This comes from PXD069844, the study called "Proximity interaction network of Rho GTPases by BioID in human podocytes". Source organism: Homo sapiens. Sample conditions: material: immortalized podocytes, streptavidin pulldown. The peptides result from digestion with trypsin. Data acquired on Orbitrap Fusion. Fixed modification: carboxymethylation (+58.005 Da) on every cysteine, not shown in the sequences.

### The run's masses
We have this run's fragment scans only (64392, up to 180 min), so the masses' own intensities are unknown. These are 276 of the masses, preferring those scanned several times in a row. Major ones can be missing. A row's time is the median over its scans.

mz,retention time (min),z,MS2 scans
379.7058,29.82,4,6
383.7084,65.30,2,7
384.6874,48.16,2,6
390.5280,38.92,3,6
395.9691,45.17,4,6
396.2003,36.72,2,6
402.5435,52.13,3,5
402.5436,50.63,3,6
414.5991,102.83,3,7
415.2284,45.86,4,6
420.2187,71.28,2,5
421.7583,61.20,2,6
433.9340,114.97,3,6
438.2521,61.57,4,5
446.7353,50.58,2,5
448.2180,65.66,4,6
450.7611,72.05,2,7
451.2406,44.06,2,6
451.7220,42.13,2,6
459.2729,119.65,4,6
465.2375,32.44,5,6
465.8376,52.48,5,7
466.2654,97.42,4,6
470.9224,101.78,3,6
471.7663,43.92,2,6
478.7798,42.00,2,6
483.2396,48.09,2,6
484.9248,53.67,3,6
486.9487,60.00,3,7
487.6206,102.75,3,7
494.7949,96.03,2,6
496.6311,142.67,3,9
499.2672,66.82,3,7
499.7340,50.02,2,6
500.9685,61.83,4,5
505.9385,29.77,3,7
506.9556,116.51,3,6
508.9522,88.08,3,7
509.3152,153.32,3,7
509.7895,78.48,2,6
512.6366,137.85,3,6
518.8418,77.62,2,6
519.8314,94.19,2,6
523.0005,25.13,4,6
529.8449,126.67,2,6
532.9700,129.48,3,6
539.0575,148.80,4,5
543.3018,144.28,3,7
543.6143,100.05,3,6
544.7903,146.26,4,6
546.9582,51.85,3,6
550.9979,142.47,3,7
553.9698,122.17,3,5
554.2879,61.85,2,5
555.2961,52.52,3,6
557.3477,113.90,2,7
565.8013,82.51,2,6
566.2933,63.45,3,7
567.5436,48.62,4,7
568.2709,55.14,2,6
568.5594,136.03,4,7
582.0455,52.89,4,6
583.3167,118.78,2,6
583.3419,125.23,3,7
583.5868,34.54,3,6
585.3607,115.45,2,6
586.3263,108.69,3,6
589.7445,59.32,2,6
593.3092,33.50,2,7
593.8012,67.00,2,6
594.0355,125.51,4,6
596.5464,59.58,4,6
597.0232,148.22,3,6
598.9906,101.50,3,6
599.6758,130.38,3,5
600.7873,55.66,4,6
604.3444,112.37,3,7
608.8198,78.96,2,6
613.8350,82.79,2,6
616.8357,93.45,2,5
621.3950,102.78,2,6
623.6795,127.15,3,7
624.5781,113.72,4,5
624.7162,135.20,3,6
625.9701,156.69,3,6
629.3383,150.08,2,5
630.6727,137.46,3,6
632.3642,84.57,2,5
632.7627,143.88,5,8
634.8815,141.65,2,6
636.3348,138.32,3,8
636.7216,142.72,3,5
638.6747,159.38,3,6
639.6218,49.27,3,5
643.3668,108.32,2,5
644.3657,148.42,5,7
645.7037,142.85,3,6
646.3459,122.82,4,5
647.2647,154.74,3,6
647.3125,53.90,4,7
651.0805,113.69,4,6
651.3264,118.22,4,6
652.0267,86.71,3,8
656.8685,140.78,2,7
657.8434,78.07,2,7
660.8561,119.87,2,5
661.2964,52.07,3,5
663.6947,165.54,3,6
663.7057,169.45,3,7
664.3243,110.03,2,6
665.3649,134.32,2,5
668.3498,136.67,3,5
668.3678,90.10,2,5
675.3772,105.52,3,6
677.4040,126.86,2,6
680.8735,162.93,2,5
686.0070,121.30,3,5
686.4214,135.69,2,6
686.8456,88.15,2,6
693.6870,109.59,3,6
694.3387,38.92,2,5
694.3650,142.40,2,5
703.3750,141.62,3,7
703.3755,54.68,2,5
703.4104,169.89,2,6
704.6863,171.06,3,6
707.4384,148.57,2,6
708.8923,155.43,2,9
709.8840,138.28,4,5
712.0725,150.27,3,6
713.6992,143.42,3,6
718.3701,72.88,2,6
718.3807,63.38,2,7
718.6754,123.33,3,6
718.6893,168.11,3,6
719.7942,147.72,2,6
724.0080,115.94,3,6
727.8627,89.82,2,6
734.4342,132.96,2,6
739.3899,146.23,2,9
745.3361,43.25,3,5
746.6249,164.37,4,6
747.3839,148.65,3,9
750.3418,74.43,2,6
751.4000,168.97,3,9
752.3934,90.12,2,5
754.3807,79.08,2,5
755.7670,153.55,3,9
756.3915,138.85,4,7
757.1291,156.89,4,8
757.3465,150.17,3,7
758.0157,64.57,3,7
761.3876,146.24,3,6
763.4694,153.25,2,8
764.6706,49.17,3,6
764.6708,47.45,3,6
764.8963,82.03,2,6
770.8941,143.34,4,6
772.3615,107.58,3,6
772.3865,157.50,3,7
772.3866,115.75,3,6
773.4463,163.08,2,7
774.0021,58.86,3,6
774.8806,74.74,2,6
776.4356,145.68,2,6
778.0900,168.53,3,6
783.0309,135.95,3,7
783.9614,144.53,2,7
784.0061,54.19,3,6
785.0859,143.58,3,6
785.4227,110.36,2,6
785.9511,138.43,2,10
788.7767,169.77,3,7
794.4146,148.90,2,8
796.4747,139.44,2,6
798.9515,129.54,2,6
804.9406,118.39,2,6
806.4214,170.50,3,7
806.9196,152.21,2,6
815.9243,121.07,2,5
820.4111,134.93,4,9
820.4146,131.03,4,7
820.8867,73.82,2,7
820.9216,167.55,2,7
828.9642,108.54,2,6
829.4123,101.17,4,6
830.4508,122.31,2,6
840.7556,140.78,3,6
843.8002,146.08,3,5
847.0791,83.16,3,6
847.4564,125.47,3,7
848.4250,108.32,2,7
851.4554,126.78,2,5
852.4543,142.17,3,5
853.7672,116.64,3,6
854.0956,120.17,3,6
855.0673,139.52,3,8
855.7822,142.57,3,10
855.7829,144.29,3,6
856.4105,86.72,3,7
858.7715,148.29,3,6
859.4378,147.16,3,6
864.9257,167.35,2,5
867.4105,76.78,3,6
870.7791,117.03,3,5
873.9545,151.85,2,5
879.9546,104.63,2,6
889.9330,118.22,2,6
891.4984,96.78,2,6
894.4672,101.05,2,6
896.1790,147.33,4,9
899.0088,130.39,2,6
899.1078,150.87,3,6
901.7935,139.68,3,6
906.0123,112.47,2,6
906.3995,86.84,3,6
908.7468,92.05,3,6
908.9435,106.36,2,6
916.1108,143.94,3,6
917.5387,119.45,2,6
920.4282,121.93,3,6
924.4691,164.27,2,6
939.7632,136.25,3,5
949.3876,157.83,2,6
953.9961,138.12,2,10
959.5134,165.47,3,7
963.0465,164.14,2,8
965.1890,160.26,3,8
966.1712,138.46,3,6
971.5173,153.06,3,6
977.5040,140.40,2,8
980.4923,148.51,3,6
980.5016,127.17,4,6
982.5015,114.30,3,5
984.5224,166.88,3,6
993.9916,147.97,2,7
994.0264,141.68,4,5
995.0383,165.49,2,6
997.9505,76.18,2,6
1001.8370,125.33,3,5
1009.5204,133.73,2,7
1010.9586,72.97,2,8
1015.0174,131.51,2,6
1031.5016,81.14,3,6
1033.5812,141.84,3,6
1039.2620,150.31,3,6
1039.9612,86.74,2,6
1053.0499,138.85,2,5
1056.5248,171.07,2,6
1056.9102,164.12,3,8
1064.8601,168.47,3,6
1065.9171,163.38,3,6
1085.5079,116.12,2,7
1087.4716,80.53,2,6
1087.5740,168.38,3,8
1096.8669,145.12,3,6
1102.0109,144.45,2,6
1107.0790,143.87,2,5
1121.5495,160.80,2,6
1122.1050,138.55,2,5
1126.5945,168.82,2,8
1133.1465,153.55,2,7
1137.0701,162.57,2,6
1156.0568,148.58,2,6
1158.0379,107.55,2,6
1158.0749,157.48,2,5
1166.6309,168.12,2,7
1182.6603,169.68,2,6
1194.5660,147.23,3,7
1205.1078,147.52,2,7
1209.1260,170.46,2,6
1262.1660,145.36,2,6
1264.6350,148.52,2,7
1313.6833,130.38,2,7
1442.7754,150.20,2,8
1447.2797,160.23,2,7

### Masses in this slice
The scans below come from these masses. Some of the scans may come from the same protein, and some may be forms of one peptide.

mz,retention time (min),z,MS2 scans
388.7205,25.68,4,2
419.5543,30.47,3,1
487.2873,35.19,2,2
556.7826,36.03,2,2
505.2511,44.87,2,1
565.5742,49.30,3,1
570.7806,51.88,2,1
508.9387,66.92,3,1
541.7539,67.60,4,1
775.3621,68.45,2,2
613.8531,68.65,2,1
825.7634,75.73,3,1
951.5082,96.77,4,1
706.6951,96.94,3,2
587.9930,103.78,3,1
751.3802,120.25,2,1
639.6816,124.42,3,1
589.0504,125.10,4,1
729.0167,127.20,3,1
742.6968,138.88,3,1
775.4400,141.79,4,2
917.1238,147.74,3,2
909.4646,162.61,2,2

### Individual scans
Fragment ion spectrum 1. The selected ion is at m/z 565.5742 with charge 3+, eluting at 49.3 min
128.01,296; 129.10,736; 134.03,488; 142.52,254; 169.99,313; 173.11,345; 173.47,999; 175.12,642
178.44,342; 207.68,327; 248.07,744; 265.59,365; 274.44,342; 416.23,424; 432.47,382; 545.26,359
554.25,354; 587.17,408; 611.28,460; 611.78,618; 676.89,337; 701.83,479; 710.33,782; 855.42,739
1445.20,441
Peaks accounted for: [(175.12, "y1"), (416.23, "y4"), (545.26, "y5"), (554.25, "y10++"), (611.28, "y11++"), (710.33, "y13++"), (701.83, "y13-NH3++"), (248.07, "a2"), (611.78, "y11++ isotope")]
Candidates:
#1 NCPTNGDKN(+0.98)FESGPR [65%]
#2 NCPTN(+0.98)GDKNFESGPR [20%]
Source protein: E3 ubiquitin-protein ligase RBBP6 (RBBP6, Q7Z6E9)

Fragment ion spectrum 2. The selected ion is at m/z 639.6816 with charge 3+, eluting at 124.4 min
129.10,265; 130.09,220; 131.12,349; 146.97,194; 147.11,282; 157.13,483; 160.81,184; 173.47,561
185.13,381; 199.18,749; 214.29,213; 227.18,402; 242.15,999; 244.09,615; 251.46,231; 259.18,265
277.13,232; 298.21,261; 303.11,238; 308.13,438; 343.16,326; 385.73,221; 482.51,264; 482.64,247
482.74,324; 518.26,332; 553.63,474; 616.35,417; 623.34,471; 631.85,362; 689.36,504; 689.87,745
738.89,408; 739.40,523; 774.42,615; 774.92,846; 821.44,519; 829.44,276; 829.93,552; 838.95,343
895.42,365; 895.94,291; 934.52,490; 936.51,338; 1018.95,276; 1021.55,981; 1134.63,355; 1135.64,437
Peaks accounted for: [(147.11, "y1"), (308.13, "y2"), (518.26, "y4"), (821.44, "y6"), (934.52, "y7"), (1021.55, "y8"), (1134.63, "y9"), (631.85, "y10++"), (689.36, "y11++"), (738.89, "y12++"), (774.42, "y13++"), (242.15, "b3"), (129.10, "y1-H2O"), (130.09, "y1-NH3"), (623.34, "y10-NH3++"), (829.44, "y14-H2O++"), (829.93, "y14-NH3++"), (343.16, "int(VDQ)"), (689.87, "y11++ isotope"), (774.92, "y13++ isotope"), (1135.64, "y9 isotope")]
Candidates:
#1 GALQAVDQLSLFRPLCK [99%]
Source protein: 2-hydroxyacyl-CoA lyase 2 (ILVBL, A1L0T0)

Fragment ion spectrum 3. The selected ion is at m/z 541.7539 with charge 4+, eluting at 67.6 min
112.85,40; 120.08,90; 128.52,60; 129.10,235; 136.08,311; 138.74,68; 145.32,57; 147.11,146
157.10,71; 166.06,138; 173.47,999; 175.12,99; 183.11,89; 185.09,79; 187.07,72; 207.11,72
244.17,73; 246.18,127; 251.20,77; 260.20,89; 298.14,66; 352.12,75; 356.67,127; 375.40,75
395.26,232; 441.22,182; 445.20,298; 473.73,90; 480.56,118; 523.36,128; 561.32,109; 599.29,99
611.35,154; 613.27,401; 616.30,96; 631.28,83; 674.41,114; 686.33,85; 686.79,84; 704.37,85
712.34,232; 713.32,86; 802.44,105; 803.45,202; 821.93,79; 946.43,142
Peaks accounted for: [(175.12, "y1"), (441.22, "y3"), (613.27, "y5"), (712.34, "y6"), (356.67, "y6++"), (946.43, "y8"), (473.73, "y8++"), (631.28, "y11++"), (157.10, "b2"), (611.35, "b7"), (686.79, "y12-H2O++"), (129.10, "a2"), (120.08, "imm(F)"), (136.08, "imm(Y)")]
Candidates:
#1 VGAKPSAYEEGESFVGDHER [90%]
Source protein: Actin remodeling regulator NHS (NHS, Q6T4R5)

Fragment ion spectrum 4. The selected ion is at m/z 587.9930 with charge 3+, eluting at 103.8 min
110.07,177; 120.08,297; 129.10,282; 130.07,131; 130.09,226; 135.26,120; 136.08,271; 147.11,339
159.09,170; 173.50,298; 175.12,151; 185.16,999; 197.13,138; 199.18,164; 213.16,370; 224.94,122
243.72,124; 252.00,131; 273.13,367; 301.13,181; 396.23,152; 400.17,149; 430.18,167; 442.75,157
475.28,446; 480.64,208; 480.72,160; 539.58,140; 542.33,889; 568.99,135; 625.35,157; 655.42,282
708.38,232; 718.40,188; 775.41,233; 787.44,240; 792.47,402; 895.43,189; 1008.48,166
Peaks accounted for: [(147.11, "y1"), (542.33, "y5"), (655.42, "y6"), (792.47, "y7"), (625.35, "y11++"), (718.40, "y12++"), (775.41, "y13++"), (213.16, "b2"), (129.10, "y1-H2O"), (130.09, "y1-NH3"), (185.16, "a2"), (301.13, "int(NW)"), (396.23, "int(PAQV)"), (430.18, "int(NWE)"), (110.07, "imm(H)"), (159.09, "imm(W)")]
Candidates:
#1 VINWENTLHIPAQVK [99%]
Source protein: Serine/threonine-protein kinase LATS2 (LATS2, Q9NRM7)

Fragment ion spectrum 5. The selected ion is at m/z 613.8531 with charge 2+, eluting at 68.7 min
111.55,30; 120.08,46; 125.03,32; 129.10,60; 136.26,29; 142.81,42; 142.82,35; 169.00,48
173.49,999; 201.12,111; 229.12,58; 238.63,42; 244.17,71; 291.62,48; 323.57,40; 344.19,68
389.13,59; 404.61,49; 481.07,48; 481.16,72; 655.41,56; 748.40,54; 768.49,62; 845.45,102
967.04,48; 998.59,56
Peaks accounted for: [(244.17, "y2"), (655.41, "y6"), (998.59, "y9"), (229.12, "b2"), (129.10, "y1-H2O"), (201.12, "a2")]
Candidates:
#1 EVTEIVKPSPK [80%]
Source protein: E3 ubiquitin-protein ligase RBBP6 (RBBP6, Q7Z6E9), if the peptide is right

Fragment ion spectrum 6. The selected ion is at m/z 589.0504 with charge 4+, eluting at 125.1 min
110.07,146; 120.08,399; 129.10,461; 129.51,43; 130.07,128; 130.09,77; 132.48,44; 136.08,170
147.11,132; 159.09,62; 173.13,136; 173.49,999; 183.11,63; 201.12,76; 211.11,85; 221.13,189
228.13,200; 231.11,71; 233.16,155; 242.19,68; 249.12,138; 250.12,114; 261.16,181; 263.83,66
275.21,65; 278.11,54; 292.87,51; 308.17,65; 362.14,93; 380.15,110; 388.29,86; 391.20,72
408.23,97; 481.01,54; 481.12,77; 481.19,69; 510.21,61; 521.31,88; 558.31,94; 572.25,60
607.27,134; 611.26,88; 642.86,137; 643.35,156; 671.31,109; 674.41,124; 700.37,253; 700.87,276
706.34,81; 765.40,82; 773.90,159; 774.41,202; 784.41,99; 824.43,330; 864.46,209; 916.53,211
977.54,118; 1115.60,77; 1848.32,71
Peaks accounted for: [(147.11, "y1"), (275.21, "y2"), (388.29, "y3"), (864.46, "y7"), (977.54, "y8"), (642.86, "y11++"), (700.37, "y12++"), (773.90, "y13++"), (824.43, "y14++"), (228.13, "b2"), (391.20, "b3"), (607.27, "b5"), (706.34, "b6"), (129.10, "y1-H2O"), (130.09, "y1-NH3"), (211.11, "b2-NH3"), (308.17, "int(GLH)"), (362.14, "int(YDT-H2O)"), (380.15, "int(YDT)"), (110.07, "imm(H)"), (120.08, "imm(F)"), (136.08, "imm(Y)"), (643.35, "y11++ isotope"), (700.87, "y12++ isotope"), (774.41, "y13++ isotope")]
Candidates:
#1 LNYDTVTFDGLHISLCDLKK [99%]
Source protein: E3 ubiquitin-protein ligase RBBP6 (RBBP6, Q7Z6E9)

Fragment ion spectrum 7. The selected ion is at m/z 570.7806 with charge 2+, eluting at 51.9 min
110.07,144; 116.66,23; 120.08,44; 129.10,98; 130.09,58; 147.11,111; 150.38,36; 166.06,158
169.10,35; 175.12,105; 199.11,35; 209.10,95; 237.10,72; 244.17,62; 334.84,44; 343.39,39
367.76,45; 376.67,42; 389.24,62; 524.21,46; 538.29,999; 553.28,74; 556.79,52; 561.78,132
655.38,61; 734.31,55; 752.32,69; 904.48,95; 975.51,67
Peaks accounted for: [(147.11, "y1"), (389.24, "y3"), (904.48, "y8"), (975.51, "y9"), (166.06, "b1"), (237.10, "b2"), (524.21, "b5"), (752.32, "b7"), (129.10, "y1-H2O"), (130.09, "y1-NH3"), (734.31, "b7-H2O"), (209.10, "a2"), (561.78, "parent-H2O++"), (110.07, "imm(H)")]
Candidates:
#1 (+27.99)-HAGTEVELEK [85%]
Source protein: E3 ubiquitin-protein ligase RBBP6 (RBBP6, Q7Z6E9)

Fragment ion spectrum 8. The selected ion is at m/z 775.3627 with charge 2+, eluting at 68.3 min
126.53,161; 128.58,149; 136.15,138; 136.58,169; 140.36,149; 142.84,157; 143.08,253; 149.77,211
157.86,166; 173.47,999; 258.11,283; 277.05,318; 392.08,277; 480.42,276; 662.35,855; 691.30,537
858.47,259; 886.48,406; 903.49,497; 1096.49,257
Peaks accounted for: [(662.35, "y6"), (903.49, "y8"), (143.08, "b2"), (258.11, "b3"), (886.48, "y8-NH3"), (392.08, "int(DCD)")]
Candidates:
#1 AADCDLQITNAQTK [90%]
Source protein: E3 ubiquitin-protein ligase RBBP6 (RBBP6, Q7Z6E9)

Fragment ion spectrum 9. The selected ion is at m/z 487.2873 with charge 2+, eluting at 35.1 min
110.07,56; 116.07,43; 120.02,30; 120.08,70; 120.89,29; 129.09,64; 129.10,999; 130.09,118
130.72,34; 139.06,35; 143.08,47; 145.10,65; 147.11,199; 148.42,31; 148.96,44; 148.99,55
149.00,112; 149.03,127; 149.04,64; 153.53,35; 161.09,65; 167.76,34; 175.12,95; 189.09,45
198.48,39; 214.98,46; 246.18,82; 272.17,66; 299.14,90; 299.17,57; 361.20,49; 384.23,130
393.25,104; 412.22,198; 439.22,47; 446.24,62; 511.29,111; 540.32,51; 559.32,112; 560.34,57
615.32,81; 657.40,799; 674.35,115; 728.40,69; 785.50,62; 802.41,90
Peaks accounted for: [(147.11, "y1"), (246.18, "y2"), (560.34, "y5"), (657.40, "y6"), (785.50, "y7"), (393.25, "y7++"), (189.09, "b2"), (615.32, "b6"), (728.40, "b7"), (129.10, "y1-H2O"), (130.09, "y1-NH3"), (299.17, "b3-H2O"), (161.09, "a2"), (299.14, "int(PSN)"), (412.22, "int(PSNI)"), (511.29, "int(PSNIV)")]
Candidates:
#1 STKPSNIVK [99%]
Source protein: E3 ubiquitin-protein ligase RBBP6 (RBBP6, Q7Z6E9)

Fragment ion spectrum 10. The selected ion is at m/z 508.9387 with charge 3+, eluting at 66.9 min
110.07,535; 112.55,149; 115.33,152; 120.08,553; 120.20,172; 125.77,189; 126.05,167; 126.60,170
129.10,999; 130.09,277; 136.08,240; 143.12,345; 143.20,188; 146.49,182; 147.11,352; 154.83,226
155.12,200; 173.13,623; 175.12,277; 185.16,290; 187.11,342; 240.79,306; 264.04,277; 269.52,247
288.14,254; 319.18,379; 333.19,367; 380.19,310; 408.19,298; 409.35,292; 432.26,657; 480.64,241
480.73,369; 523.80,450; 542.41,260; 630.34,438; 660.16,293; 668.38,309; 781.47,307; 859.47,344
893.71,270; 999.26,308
Peaks accounted for: [(175.12, "y1"), (319.18, "y3"), (432.26, "y4"), (668.38, "y6"), (781.47, "y7"), (523.80, "y9++"), (408.19, "b5"), (380.19, "a5"), (110.07, "imm(H)")]
Candidates:
#1 (-17.03)-QAGPAAHQLHVLGSR [99%]
Source protein: Serine/threonine-protein kinase LATS2 (LATS2, Q9NRM7)

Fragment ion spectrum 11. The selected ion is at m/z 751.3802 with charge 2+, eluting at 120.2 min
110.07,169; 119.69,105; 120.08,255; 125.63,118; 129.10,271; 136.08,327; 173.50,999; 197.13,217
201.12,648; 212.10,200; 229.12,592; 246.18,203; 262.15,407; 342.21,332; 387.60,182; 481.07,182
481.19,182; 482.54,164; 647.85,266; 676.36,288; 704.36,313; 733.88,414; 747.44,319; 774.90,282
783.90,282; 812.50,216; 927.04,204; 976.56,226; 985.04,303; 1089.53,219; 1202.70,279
Peaks accounted for: [(246.18, "y2"), (1089.53, "y9"), (229.12, "b2"), (342.21, "b3"), (129.10, "y1-H2O"), (201.12, "a2")]
Candidates:
#1 DILAEADNEWVVK [90%]
Source protein: Serine/threonine-protein kinase LATS2 (LATS2, Q9NRM7)

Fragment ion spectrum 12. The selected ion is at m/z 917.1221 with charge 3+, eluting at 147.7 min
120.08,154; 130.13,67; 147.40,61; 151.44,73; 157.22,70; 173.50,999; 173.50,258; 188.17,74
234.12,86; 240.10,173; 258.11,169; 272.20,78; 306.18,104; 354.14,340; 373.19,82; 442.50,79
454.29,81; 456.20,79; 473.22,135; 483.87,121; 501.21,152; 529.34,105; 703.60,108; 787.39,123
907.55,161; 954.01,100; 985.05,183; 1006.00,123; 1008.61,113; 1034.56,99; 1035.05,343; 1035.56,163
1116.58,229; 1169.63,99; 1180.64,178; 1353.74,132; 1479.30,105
Peaks accounted for: [(529.34, "y4"), (907.55, "y7"), (454.29, "y7++"), (1008.61, "y8"), (1169.63, "y9"), (1353.74, "y11"), (1034.56, "y18++"), (258.11, "b2"), (954.01, "y16-NH3++"), (1180.64, "y20-H2O++"), (240.10, "b2-H2O"), (354.14, "b3-H2O"), (501.21, "b4-H2O"), (120.08, "imm(F)")]
Candidates:
#1 EQNFYGSQESIIALCTHLQQLIR [90%]
Source protein: Damage-control phosphatase ARMT1 (ARMT1, Q9H993)

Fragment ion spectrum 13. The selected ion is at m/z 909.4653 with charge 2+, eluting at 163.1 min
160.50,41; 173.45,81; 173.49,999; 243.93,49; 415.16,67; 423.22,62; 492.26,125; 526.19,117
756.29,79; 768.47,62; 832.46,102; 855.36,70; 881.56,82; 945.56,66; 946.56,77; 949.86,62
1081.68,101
Peaks accounted for: [(492.26, "y4"), (832.46, "y7"), (945.56, "y8"), (526.19, "b5"), (768.47, "y7-CH4SO"), (881.56, "y8-CH4SO"), (756.29, "b7-H2O"), (855.36, "b8-H2O"), (946.56, "y8 isotope")]
Candidates:
#1 (-17.03)-QNDGQFTVIQLVGM(+15.99)LR [90%]
Source protein: Ephrin type-B receptor 2 (EPHB2, P29323) (or a close relative)

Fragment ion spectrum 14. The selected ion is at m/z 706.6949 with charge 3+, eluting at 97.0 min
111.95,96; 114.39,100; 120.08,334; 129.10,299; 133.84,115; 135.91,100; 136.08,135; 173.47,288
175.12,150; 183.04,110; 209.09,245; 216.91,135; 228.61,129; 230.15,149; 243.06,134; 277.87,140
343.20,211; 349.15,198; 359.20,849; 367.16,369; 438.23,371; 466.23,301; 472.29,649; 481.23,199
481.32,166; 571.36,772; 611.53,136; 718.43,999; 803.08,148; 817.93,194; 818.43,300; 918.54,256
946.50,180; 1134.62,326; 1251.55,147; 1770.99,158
Peaks accounted for: [(175.12, "y1"), (359.20, "y3"), (472.29, "y4"), (571.36, "y5"), (718.43, "y6"), (918.54, "y8"), (1134.62, "y10"), (817.93, "y14++"), (946.50, "y17++"), (209.09, "b2-H2O"), (367.16, "b4-H2O"), (466.23, "b5-H2O"), (230.15, "int(KT)"), (120.08, "imm(F)"), (818.43, "y14++ isotope")]
Candidates:
#1 EPTGVEENKTDSLFVLPSR [99%]
Source protein: E3 ubiquitin-protein ligase RBBP6 (RBBP6, Q7Z6E9)

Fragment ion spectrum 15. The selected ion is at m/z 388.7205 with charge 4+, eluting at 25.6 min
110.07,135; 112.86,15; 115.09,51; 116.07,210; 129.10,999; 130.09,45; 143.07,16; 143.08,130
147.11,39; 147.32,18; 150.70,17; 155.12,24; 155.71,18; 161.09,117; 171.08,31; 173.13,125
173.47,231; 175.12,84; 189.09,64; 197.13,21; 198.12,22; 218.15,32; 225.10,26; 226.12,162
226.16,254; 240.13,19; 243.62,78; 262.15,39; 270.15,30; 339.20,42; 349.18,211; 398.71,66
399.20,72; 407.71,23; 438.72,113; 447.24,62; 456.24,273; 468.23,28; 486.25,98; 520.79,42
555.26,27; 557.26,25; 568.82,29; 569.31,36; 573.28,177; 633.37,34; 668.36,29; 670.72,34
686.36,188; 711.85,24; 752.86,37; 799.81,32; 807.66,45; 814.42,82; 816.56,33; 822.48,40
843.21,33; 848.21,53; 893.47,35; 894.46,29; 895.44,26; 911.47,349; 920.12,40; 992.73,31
Peaks accounted for: [(175.12, "y1"), (262.15, "y2"), (349.18, "y3"), (486.25, "y4"), (243.62, "y4++"), (573.28, "y5"), (686.36, "y6"), (814.42, "y7"), (407.71, "y7++"), (911.47, "y8"), (456.24, "y8++"), (568.82, "y10++"), (189.09, "b2"), (468.23, "y4-H2O"), (555.26, "y5-H2O"), (668.36, "y6-H2O"), (398.71, "y7-H2O++"), (399.20, "y7-NH3++"), (893.47, "y8-H2O"), (894.46, "y8-NH3"), (447.24, "y8-H2O++"), (171.08, "b2-H2O"), (270.15, "b3-H2O"), (161.09, "a2"), (198.12, "int(PQ-CO)"), (225.10, "int(SH)"), (226.12, "int(PQ)"), (226.16, "int(KP)"), (339.20, "int(PQL)"), (110.07, "imm(H)")]
Candidates:
#1 STVKPKPQLSHSSR [99%]
Source protein: E3 ubiquitin-protein ligase RBBP6 (RBBP6, Q7Z6E9)

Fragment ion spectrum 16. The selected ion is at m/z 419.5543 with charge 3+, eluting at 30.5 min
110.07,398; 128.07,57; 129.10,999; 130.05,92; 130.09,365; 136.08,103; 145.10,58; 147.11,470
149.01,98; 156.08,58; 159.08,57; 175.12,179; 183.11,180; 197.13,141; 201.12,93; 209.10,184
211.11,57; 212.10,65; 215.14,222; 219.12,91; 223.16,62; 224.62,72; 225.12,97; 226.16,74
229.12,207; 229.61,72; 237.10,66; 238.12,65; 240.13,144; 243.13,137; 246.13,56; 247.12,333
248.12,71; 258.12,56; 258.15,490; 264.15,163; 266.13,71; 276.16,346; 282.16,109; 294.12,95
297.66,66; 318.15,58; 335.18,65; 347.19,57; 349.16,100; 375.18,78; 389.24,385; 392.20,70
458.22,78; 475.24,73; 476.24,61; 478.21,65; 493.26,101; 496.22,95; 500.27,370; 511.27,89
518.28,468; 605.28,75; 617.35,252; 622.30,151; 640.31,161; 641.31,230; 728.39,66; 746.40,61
Compared with scan 7, this peptide measures about 116.09 Da heavier. Shared peaks include scan 7's y1 and y3. Shifted by that mass: that scan's b1 to 282.16 (b2 here), b5 to 640.31 (b6 here).
Peaks accounted for: [(147.11, "y1"), (276.16, "y2"), (389.24, "y3"), (518.28, "y4"), (617.35, "y5"), (746.40, "y6"), (282.16, "b2"), (511.27, "b5"), (640.31, "b6"), (129.10, "y1-H2O"), (130.09, "y1-NH3"), (258.15, "y2-H2O"), (500.27, "y4-H2O"), (728.39, "y6-H2O"), (264.15, "b2-H2O"), (335.18, "b3-H2O"), (392.20, "b4-H2O"), (493.26, "b5-H2O"), (622.30, "b6-H2O"), (159.08, "int(GT)"), (201.12, "int(EV-CO)"), (211.11, "int(EV-H2O)"), (215.14, "int(EL-CO)"), (225.12, "int(EL-H2O)"), (229.12, "int(EV)"), (243.13, "int(EL)"), (110.07, "imm(H)")]
Candidates:
#1 KH(+15.99)AGTEVELEK [65%]
Source protein: E3 ubiquitin-protein ligase RBBP6 (RBBP6, Q7Z6E9), if the peptide is right

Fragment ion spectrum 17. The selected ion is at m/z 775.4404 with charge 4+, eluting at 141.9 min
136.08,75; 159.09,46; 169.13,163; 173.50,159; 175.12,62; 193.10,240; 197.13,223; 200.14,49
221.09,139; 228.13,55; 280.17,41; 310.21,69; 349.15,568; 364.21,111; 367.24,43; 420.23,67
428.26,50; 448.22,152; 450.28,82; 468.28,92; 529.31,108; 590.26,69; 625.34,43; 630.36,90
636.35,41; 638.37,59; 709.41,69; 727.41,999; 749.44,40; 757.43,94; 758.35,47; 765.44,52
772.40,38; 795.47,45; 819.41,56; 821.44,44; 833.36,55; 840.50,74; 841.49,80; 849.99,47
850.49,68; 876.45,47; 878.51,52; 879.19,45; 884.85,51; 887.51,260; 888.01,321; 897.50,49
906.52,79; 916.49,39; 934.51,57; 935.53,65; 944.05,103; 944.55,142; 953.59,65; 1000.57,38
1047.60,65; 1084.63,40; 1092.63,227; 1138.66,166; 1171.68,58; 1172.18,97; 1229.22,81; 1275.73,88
Peaks accounted for: [(175.12, "y1"), (428.26, "y4"), (529.31, "y5"), (630.36, "y6"), (727.41, "y7"), (364.21, "y7++"), (840.50, "y8"), (953.59, "y9"), (1138.66, "y11"), (1275.73, "y12"), (638.37, "y12++"), (887.51, "y17++"), (944.05, "y18++"), (1092.63, "y21++"), (1171.68, "y23++"), (221.09, "b2"), (349.15, "b3"), (448.22, "b4"), (757.43, "b7"), (709.41, "y7-H2O"), (468.28, "y9-H2O++"), (849.99, "y16-H2O++"), (850.49, "y16-NH3++"), (878.51, "y17-H2O++"), (935.53, "y18-NH3++"), (897.50, "b9-H2O"), (193.10, "a2"), (420.23, "a4"), (169.13, "int(VP-CO)"), (197.13, "int(VP)"), (200.14, "int(QV-CO)"), (228.13, "int(QV)"), (310.21, "int(PVL)"), (367.24, "int(PVLG)"), (136.08, "imm(Y)"), (888.01, "y17++ isotope"), (944.55, "y18++ isotope"), (1172.18, "y23++ isotope")]
Candidates:
#1 GYQVPVLGTPSLLGQSLLHGQLIPTTGPVR [99%]
Source protein: E3 ubiquitin-protein ligase RBBP6 (RBBP6, Q7Z6E9)

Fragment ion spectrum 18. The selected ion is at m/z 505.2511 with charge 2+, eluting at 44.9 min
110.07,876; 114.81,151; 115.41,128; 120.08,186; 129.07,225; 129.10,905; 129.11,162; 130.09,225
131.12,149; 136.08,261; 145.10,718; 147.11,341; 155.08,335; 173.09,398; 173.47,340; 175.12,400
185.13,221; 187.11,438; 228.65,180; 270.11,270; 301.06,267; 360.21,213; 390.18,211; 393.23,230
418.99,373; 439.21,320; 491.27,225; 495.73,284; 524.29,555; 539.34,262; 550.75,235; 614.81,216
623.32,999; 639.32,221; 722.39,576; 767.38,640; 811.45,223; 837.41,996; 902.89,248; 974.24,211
Peaks accounted for: [(147.11, "y1"), (623.32, "y5"), (722.39, "y6"), (837.41, "y7"), (173.09, "b2"), (129.10, "y1-H2O"), (130.09, "y1-NH3"), (155.08, "b2-H2O"), (270.11, "b3-H2O"), (145.10, "a2"), (120.08, "imm(F)")]
Candidates:
#1 ATDVSNQFK [98%]
Source protein: Actin remodeling regulator NHS (NHS, Q6T4R5)

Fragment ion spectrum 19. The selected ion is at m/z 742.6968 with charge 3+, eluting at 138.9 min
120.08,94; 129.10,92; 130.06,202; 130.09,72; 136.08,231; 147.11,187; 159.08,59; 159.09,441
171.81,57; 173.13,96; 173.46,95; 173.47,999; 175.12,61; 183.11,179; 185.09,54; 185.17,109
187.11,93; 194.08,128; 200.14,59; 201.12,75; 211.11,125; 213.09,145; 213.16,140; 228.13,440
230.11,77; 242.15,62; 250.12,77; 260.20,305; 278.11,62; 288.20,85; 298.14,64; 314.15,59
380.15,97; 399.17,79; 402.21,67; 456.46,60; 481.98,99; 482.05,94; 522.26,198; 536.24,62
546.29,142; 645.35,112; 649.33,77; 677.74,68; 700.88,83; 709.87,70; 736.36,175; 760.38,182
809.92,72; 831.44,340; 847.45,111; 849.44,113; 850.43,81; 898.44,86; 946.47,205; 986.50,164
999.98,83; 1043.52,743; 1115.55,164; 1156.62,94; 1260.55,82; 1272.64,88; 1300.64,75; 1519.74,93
Peaks accounted for: [(147.11, "y1"), (260.20, "y2"), (536.24, "y4"), (649.33, "y5"), (736.36, "y6"), (849.44, "y7"), (986.50, "y8"), (1156.62, "y10"), (709.87, "y12++"), (1519.74, "y13"), (760.38, "y13++"), (809.92, "y14++"), (228.13, "b2"), (129.10, "y1-H2O"), (130.09, "y1-NH3"), (831.44, "y7-H2O"), (211.11, "b2-NH3"), (200.14, "a2"), (380.15, "int(YDT)"), (120.08, "imm(F)"), (136.08, "imm(Y)")]
Candidates:
#1 LNYDTVTFDGLHISLCDLK selected as M+1 [98%]
Source protein: E3 ubiquitin-protein ligase RBBP6 (RBBP6, Q7Z6E9)

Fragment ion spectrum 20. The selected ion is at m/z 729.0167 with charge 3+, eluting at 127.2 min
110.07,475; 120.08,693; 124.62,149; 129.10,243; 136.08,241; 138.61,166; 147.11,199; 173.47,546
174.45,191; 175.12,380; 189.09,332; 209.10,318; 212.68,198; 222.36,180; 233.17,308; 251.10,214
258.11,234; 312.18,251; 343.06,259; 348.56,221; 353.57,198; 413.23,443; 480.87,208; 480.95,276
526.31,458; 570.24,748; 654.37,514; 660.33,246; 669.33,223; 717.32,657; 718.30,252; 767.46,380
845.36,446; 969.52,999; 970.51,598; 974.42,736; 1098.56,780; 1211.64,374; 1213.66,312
Peaks accounted for: [(175.12, "y1"), (312.18, "y2"), (413.23, "y3"), (526.31, "y4"), (654.37, "y5"), (767.46, "y6"), (969.52, "y8"), (1098.56, "y9"), (1211.64, "y10"), (209.10, "b2"), (570.24, "b5"), (845.36, "b7"), (974.42, "b8"), (258.11, "int(QE)"), (110.07, "imm(H)"), (120.08, "imm(F)")]
Candidates:
#1 HACSLFQELESDIQLTHR [99%]
Source protein: Actin remodeling regulator NHS (NHS, Q6T4R5)

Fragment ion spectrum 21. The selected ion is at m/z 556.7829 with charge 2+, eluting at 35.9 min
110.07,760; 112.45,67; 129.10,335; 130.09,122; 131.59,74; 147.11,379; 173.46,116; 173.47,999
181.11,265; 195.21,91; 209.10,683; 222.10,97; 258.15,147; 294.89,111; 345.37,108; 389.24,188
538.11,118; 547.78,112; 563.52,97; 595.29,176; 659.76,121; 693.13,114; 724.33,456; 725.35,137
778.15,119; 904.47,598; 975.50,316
Compared with scan 7, this peptide measures about 28.00 Da lighter. Shared peaks include that scan's y1, y3, y8 and y9. Shifted by that mass: that scan's b2 to 209.10, b7 to 724.33.
Peaks accounted for: [(147.11, "y1"), (389.24, "y3"), (904.47, "y8"), (975.50, "y9"), (209.10, "b2"), (595.29, "b6"), (724.33, "b7"), (129.10, "y1-H2O"), (130.09, "y1-NH3"), (258.15, "y2-H2O"), (181.11, "a2"), (547.78, "parent-H2O++"), (110.07, "imm(H)")]
Candidates:
#1 HAGTEVELEK [99%]
Source protein: E3 ubiquitin-protein ligase RBBP6 (RBBP6, Q7Z6E9)

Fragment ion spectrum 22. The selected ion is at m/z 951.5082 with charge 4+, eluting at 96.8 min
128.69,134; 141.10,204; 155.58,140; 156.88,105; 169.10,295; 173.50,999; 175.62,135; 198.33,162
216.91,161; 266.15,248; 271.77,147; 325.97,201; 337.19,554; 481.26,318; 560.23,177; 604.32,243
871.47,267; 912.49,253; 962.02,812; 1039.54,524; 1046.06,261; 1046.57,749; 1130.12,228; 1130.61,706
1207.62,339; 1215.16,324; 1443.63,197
Peaks accounted for: [(871.47, "y9"), (1039.54, "y11"), (1207.62, "y13"), (604.32, "y13++"), (912.49, "b17++"), (962.02, "b18++"), (1046.06, "b20++"), (1130.12, "b22++"), (337.19, "int(PAPA)"), (1046.57, "b20++ isotope"), (1130.61, "b22++ isotope")]
Candidates:
#1 VLRPEPQTAVGPSHPAWVPAPAPAPAPAPAPAAEGLDAK selected as M+1 [60%]
Source protein: Serine/threonine-protein kinase LATS2 (LATS2, Q9NRM7), if the peptide is right

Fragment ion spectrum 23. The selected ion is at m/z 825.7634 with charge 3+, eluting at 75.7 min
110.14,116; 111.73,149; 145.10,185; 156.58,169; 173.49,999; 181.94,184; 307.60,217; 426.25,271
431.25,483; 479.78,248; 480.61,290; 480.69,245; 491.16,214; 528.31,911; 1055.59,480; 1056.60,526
Peaks accounted for: [(426.25, "y4"), (431.25, "y8++"), (479.78, "y9++"), (528.31, "y10++")]
Candidates:
#1 RPAPGPAVDASGGSAEPPPPLQPPGR [60%]
Source protein: Actin remodeling regulator NHS (NHS, Q6T4R5), if the peptide is right

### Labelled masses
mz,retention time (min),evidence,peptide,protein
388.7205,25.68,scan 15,STVKPKPQLSHSSR,RBBP6
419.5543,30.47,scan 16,KH(+15.99)AGTEVELEK (uncertain),"RBBP6, if the peptide is right"
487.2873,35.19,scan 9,STKPSNIVK,RBBP6
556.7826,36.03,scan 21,HAGTEVELEK,RBBP6
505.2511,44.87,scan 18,ATDVSNQFK,NHS
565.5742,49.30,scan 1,NCPTNGDKN(+0.98)FESGPR (site uncertain),RBBP6
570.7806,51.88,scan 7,(+27.99)-HAGTEVELEK,RBBP6
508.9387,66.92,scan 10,(-17.03)-QAGPAAHQLHVLGSR,LATS2
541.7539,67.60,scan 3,VGAKPSAYEEGESFVGDHER,NHS
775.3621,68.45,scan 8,AADCDLQITNAQTK,RBBP6
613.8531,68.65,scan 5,EVTEIVKPSPK (uncertain),"RBBP6, if the peptide is right"
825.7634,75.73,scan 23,RPAPGPAVDASGGSAEPPPPLQPPGR (uncertain),"NHS, if the peptide is right"
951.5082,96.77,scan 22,VLRPEPQTAVGPSHPAWVPAPAPAPAPAPAPAAEGLDAK selected as M+1 (uncertain),"LATS2, if the peptide is right"
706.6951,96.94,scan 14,EPTGVEENKTDSLFVLPSR,RBBP6
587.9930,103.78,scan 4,VINWENTLHIPAQVK,LATS2
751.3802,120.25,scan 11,DILAEADNEWVVK,LATS2
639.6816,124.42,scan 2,GALQAVDQLSLFRPLCK,ILVBL
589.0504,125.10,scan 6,LNYDTVTFDGLHISLCDLKK,RBBP6
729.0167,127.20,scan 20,HACSLFQELESDIQLTHR,NHS
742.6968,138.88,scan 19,LNYDTVTFDGLHISLCDLK selected as M+1,RBBP6
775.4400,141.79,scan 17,GYQVPVLGTPSLLGQSLLHGQLIPTTGPVR,RBBP6
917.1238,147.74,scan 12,EQNFYGSQESIIALCTHLQQLIR,ARMT1
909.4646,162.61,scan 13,(-17.03)-QNDGQFTVIQLVGM(+15.99)LR,EPHB2 (or a close relative)

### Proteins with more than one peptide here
- Scans 1, 6, 7, 8, 9, 14, 15, 17, 19 and 21: 9 peptides of E3 ubiquitin-protein ligase RBBP6 (RBBP6, Q7Z6E9). These scans cover residues 12-31, 41-54, 173-187, 463-492, 962-980, 1353-1361, 1610-1623 and 1750-1759 of its 1792 residues. Scans 5 and 16 may belong here too.
- Scans 3, 18 and 20: 3 peptides of Actin remodeling regulator NHS (NHS, Q6T4R5). These scans cover residues 145-162, 521-540 and 1333-1341 of its 1651 residues. Scan 23 may belong here too.
- Scans 4, 10 and 11: 3 peptides of Serine/threonine-protein kinase LATS2 (LATS2, Q9NRM7). These scans cover residues 320-334, 718-730 and 925-939 of its 1088 residues. Scan 22 may belong here too.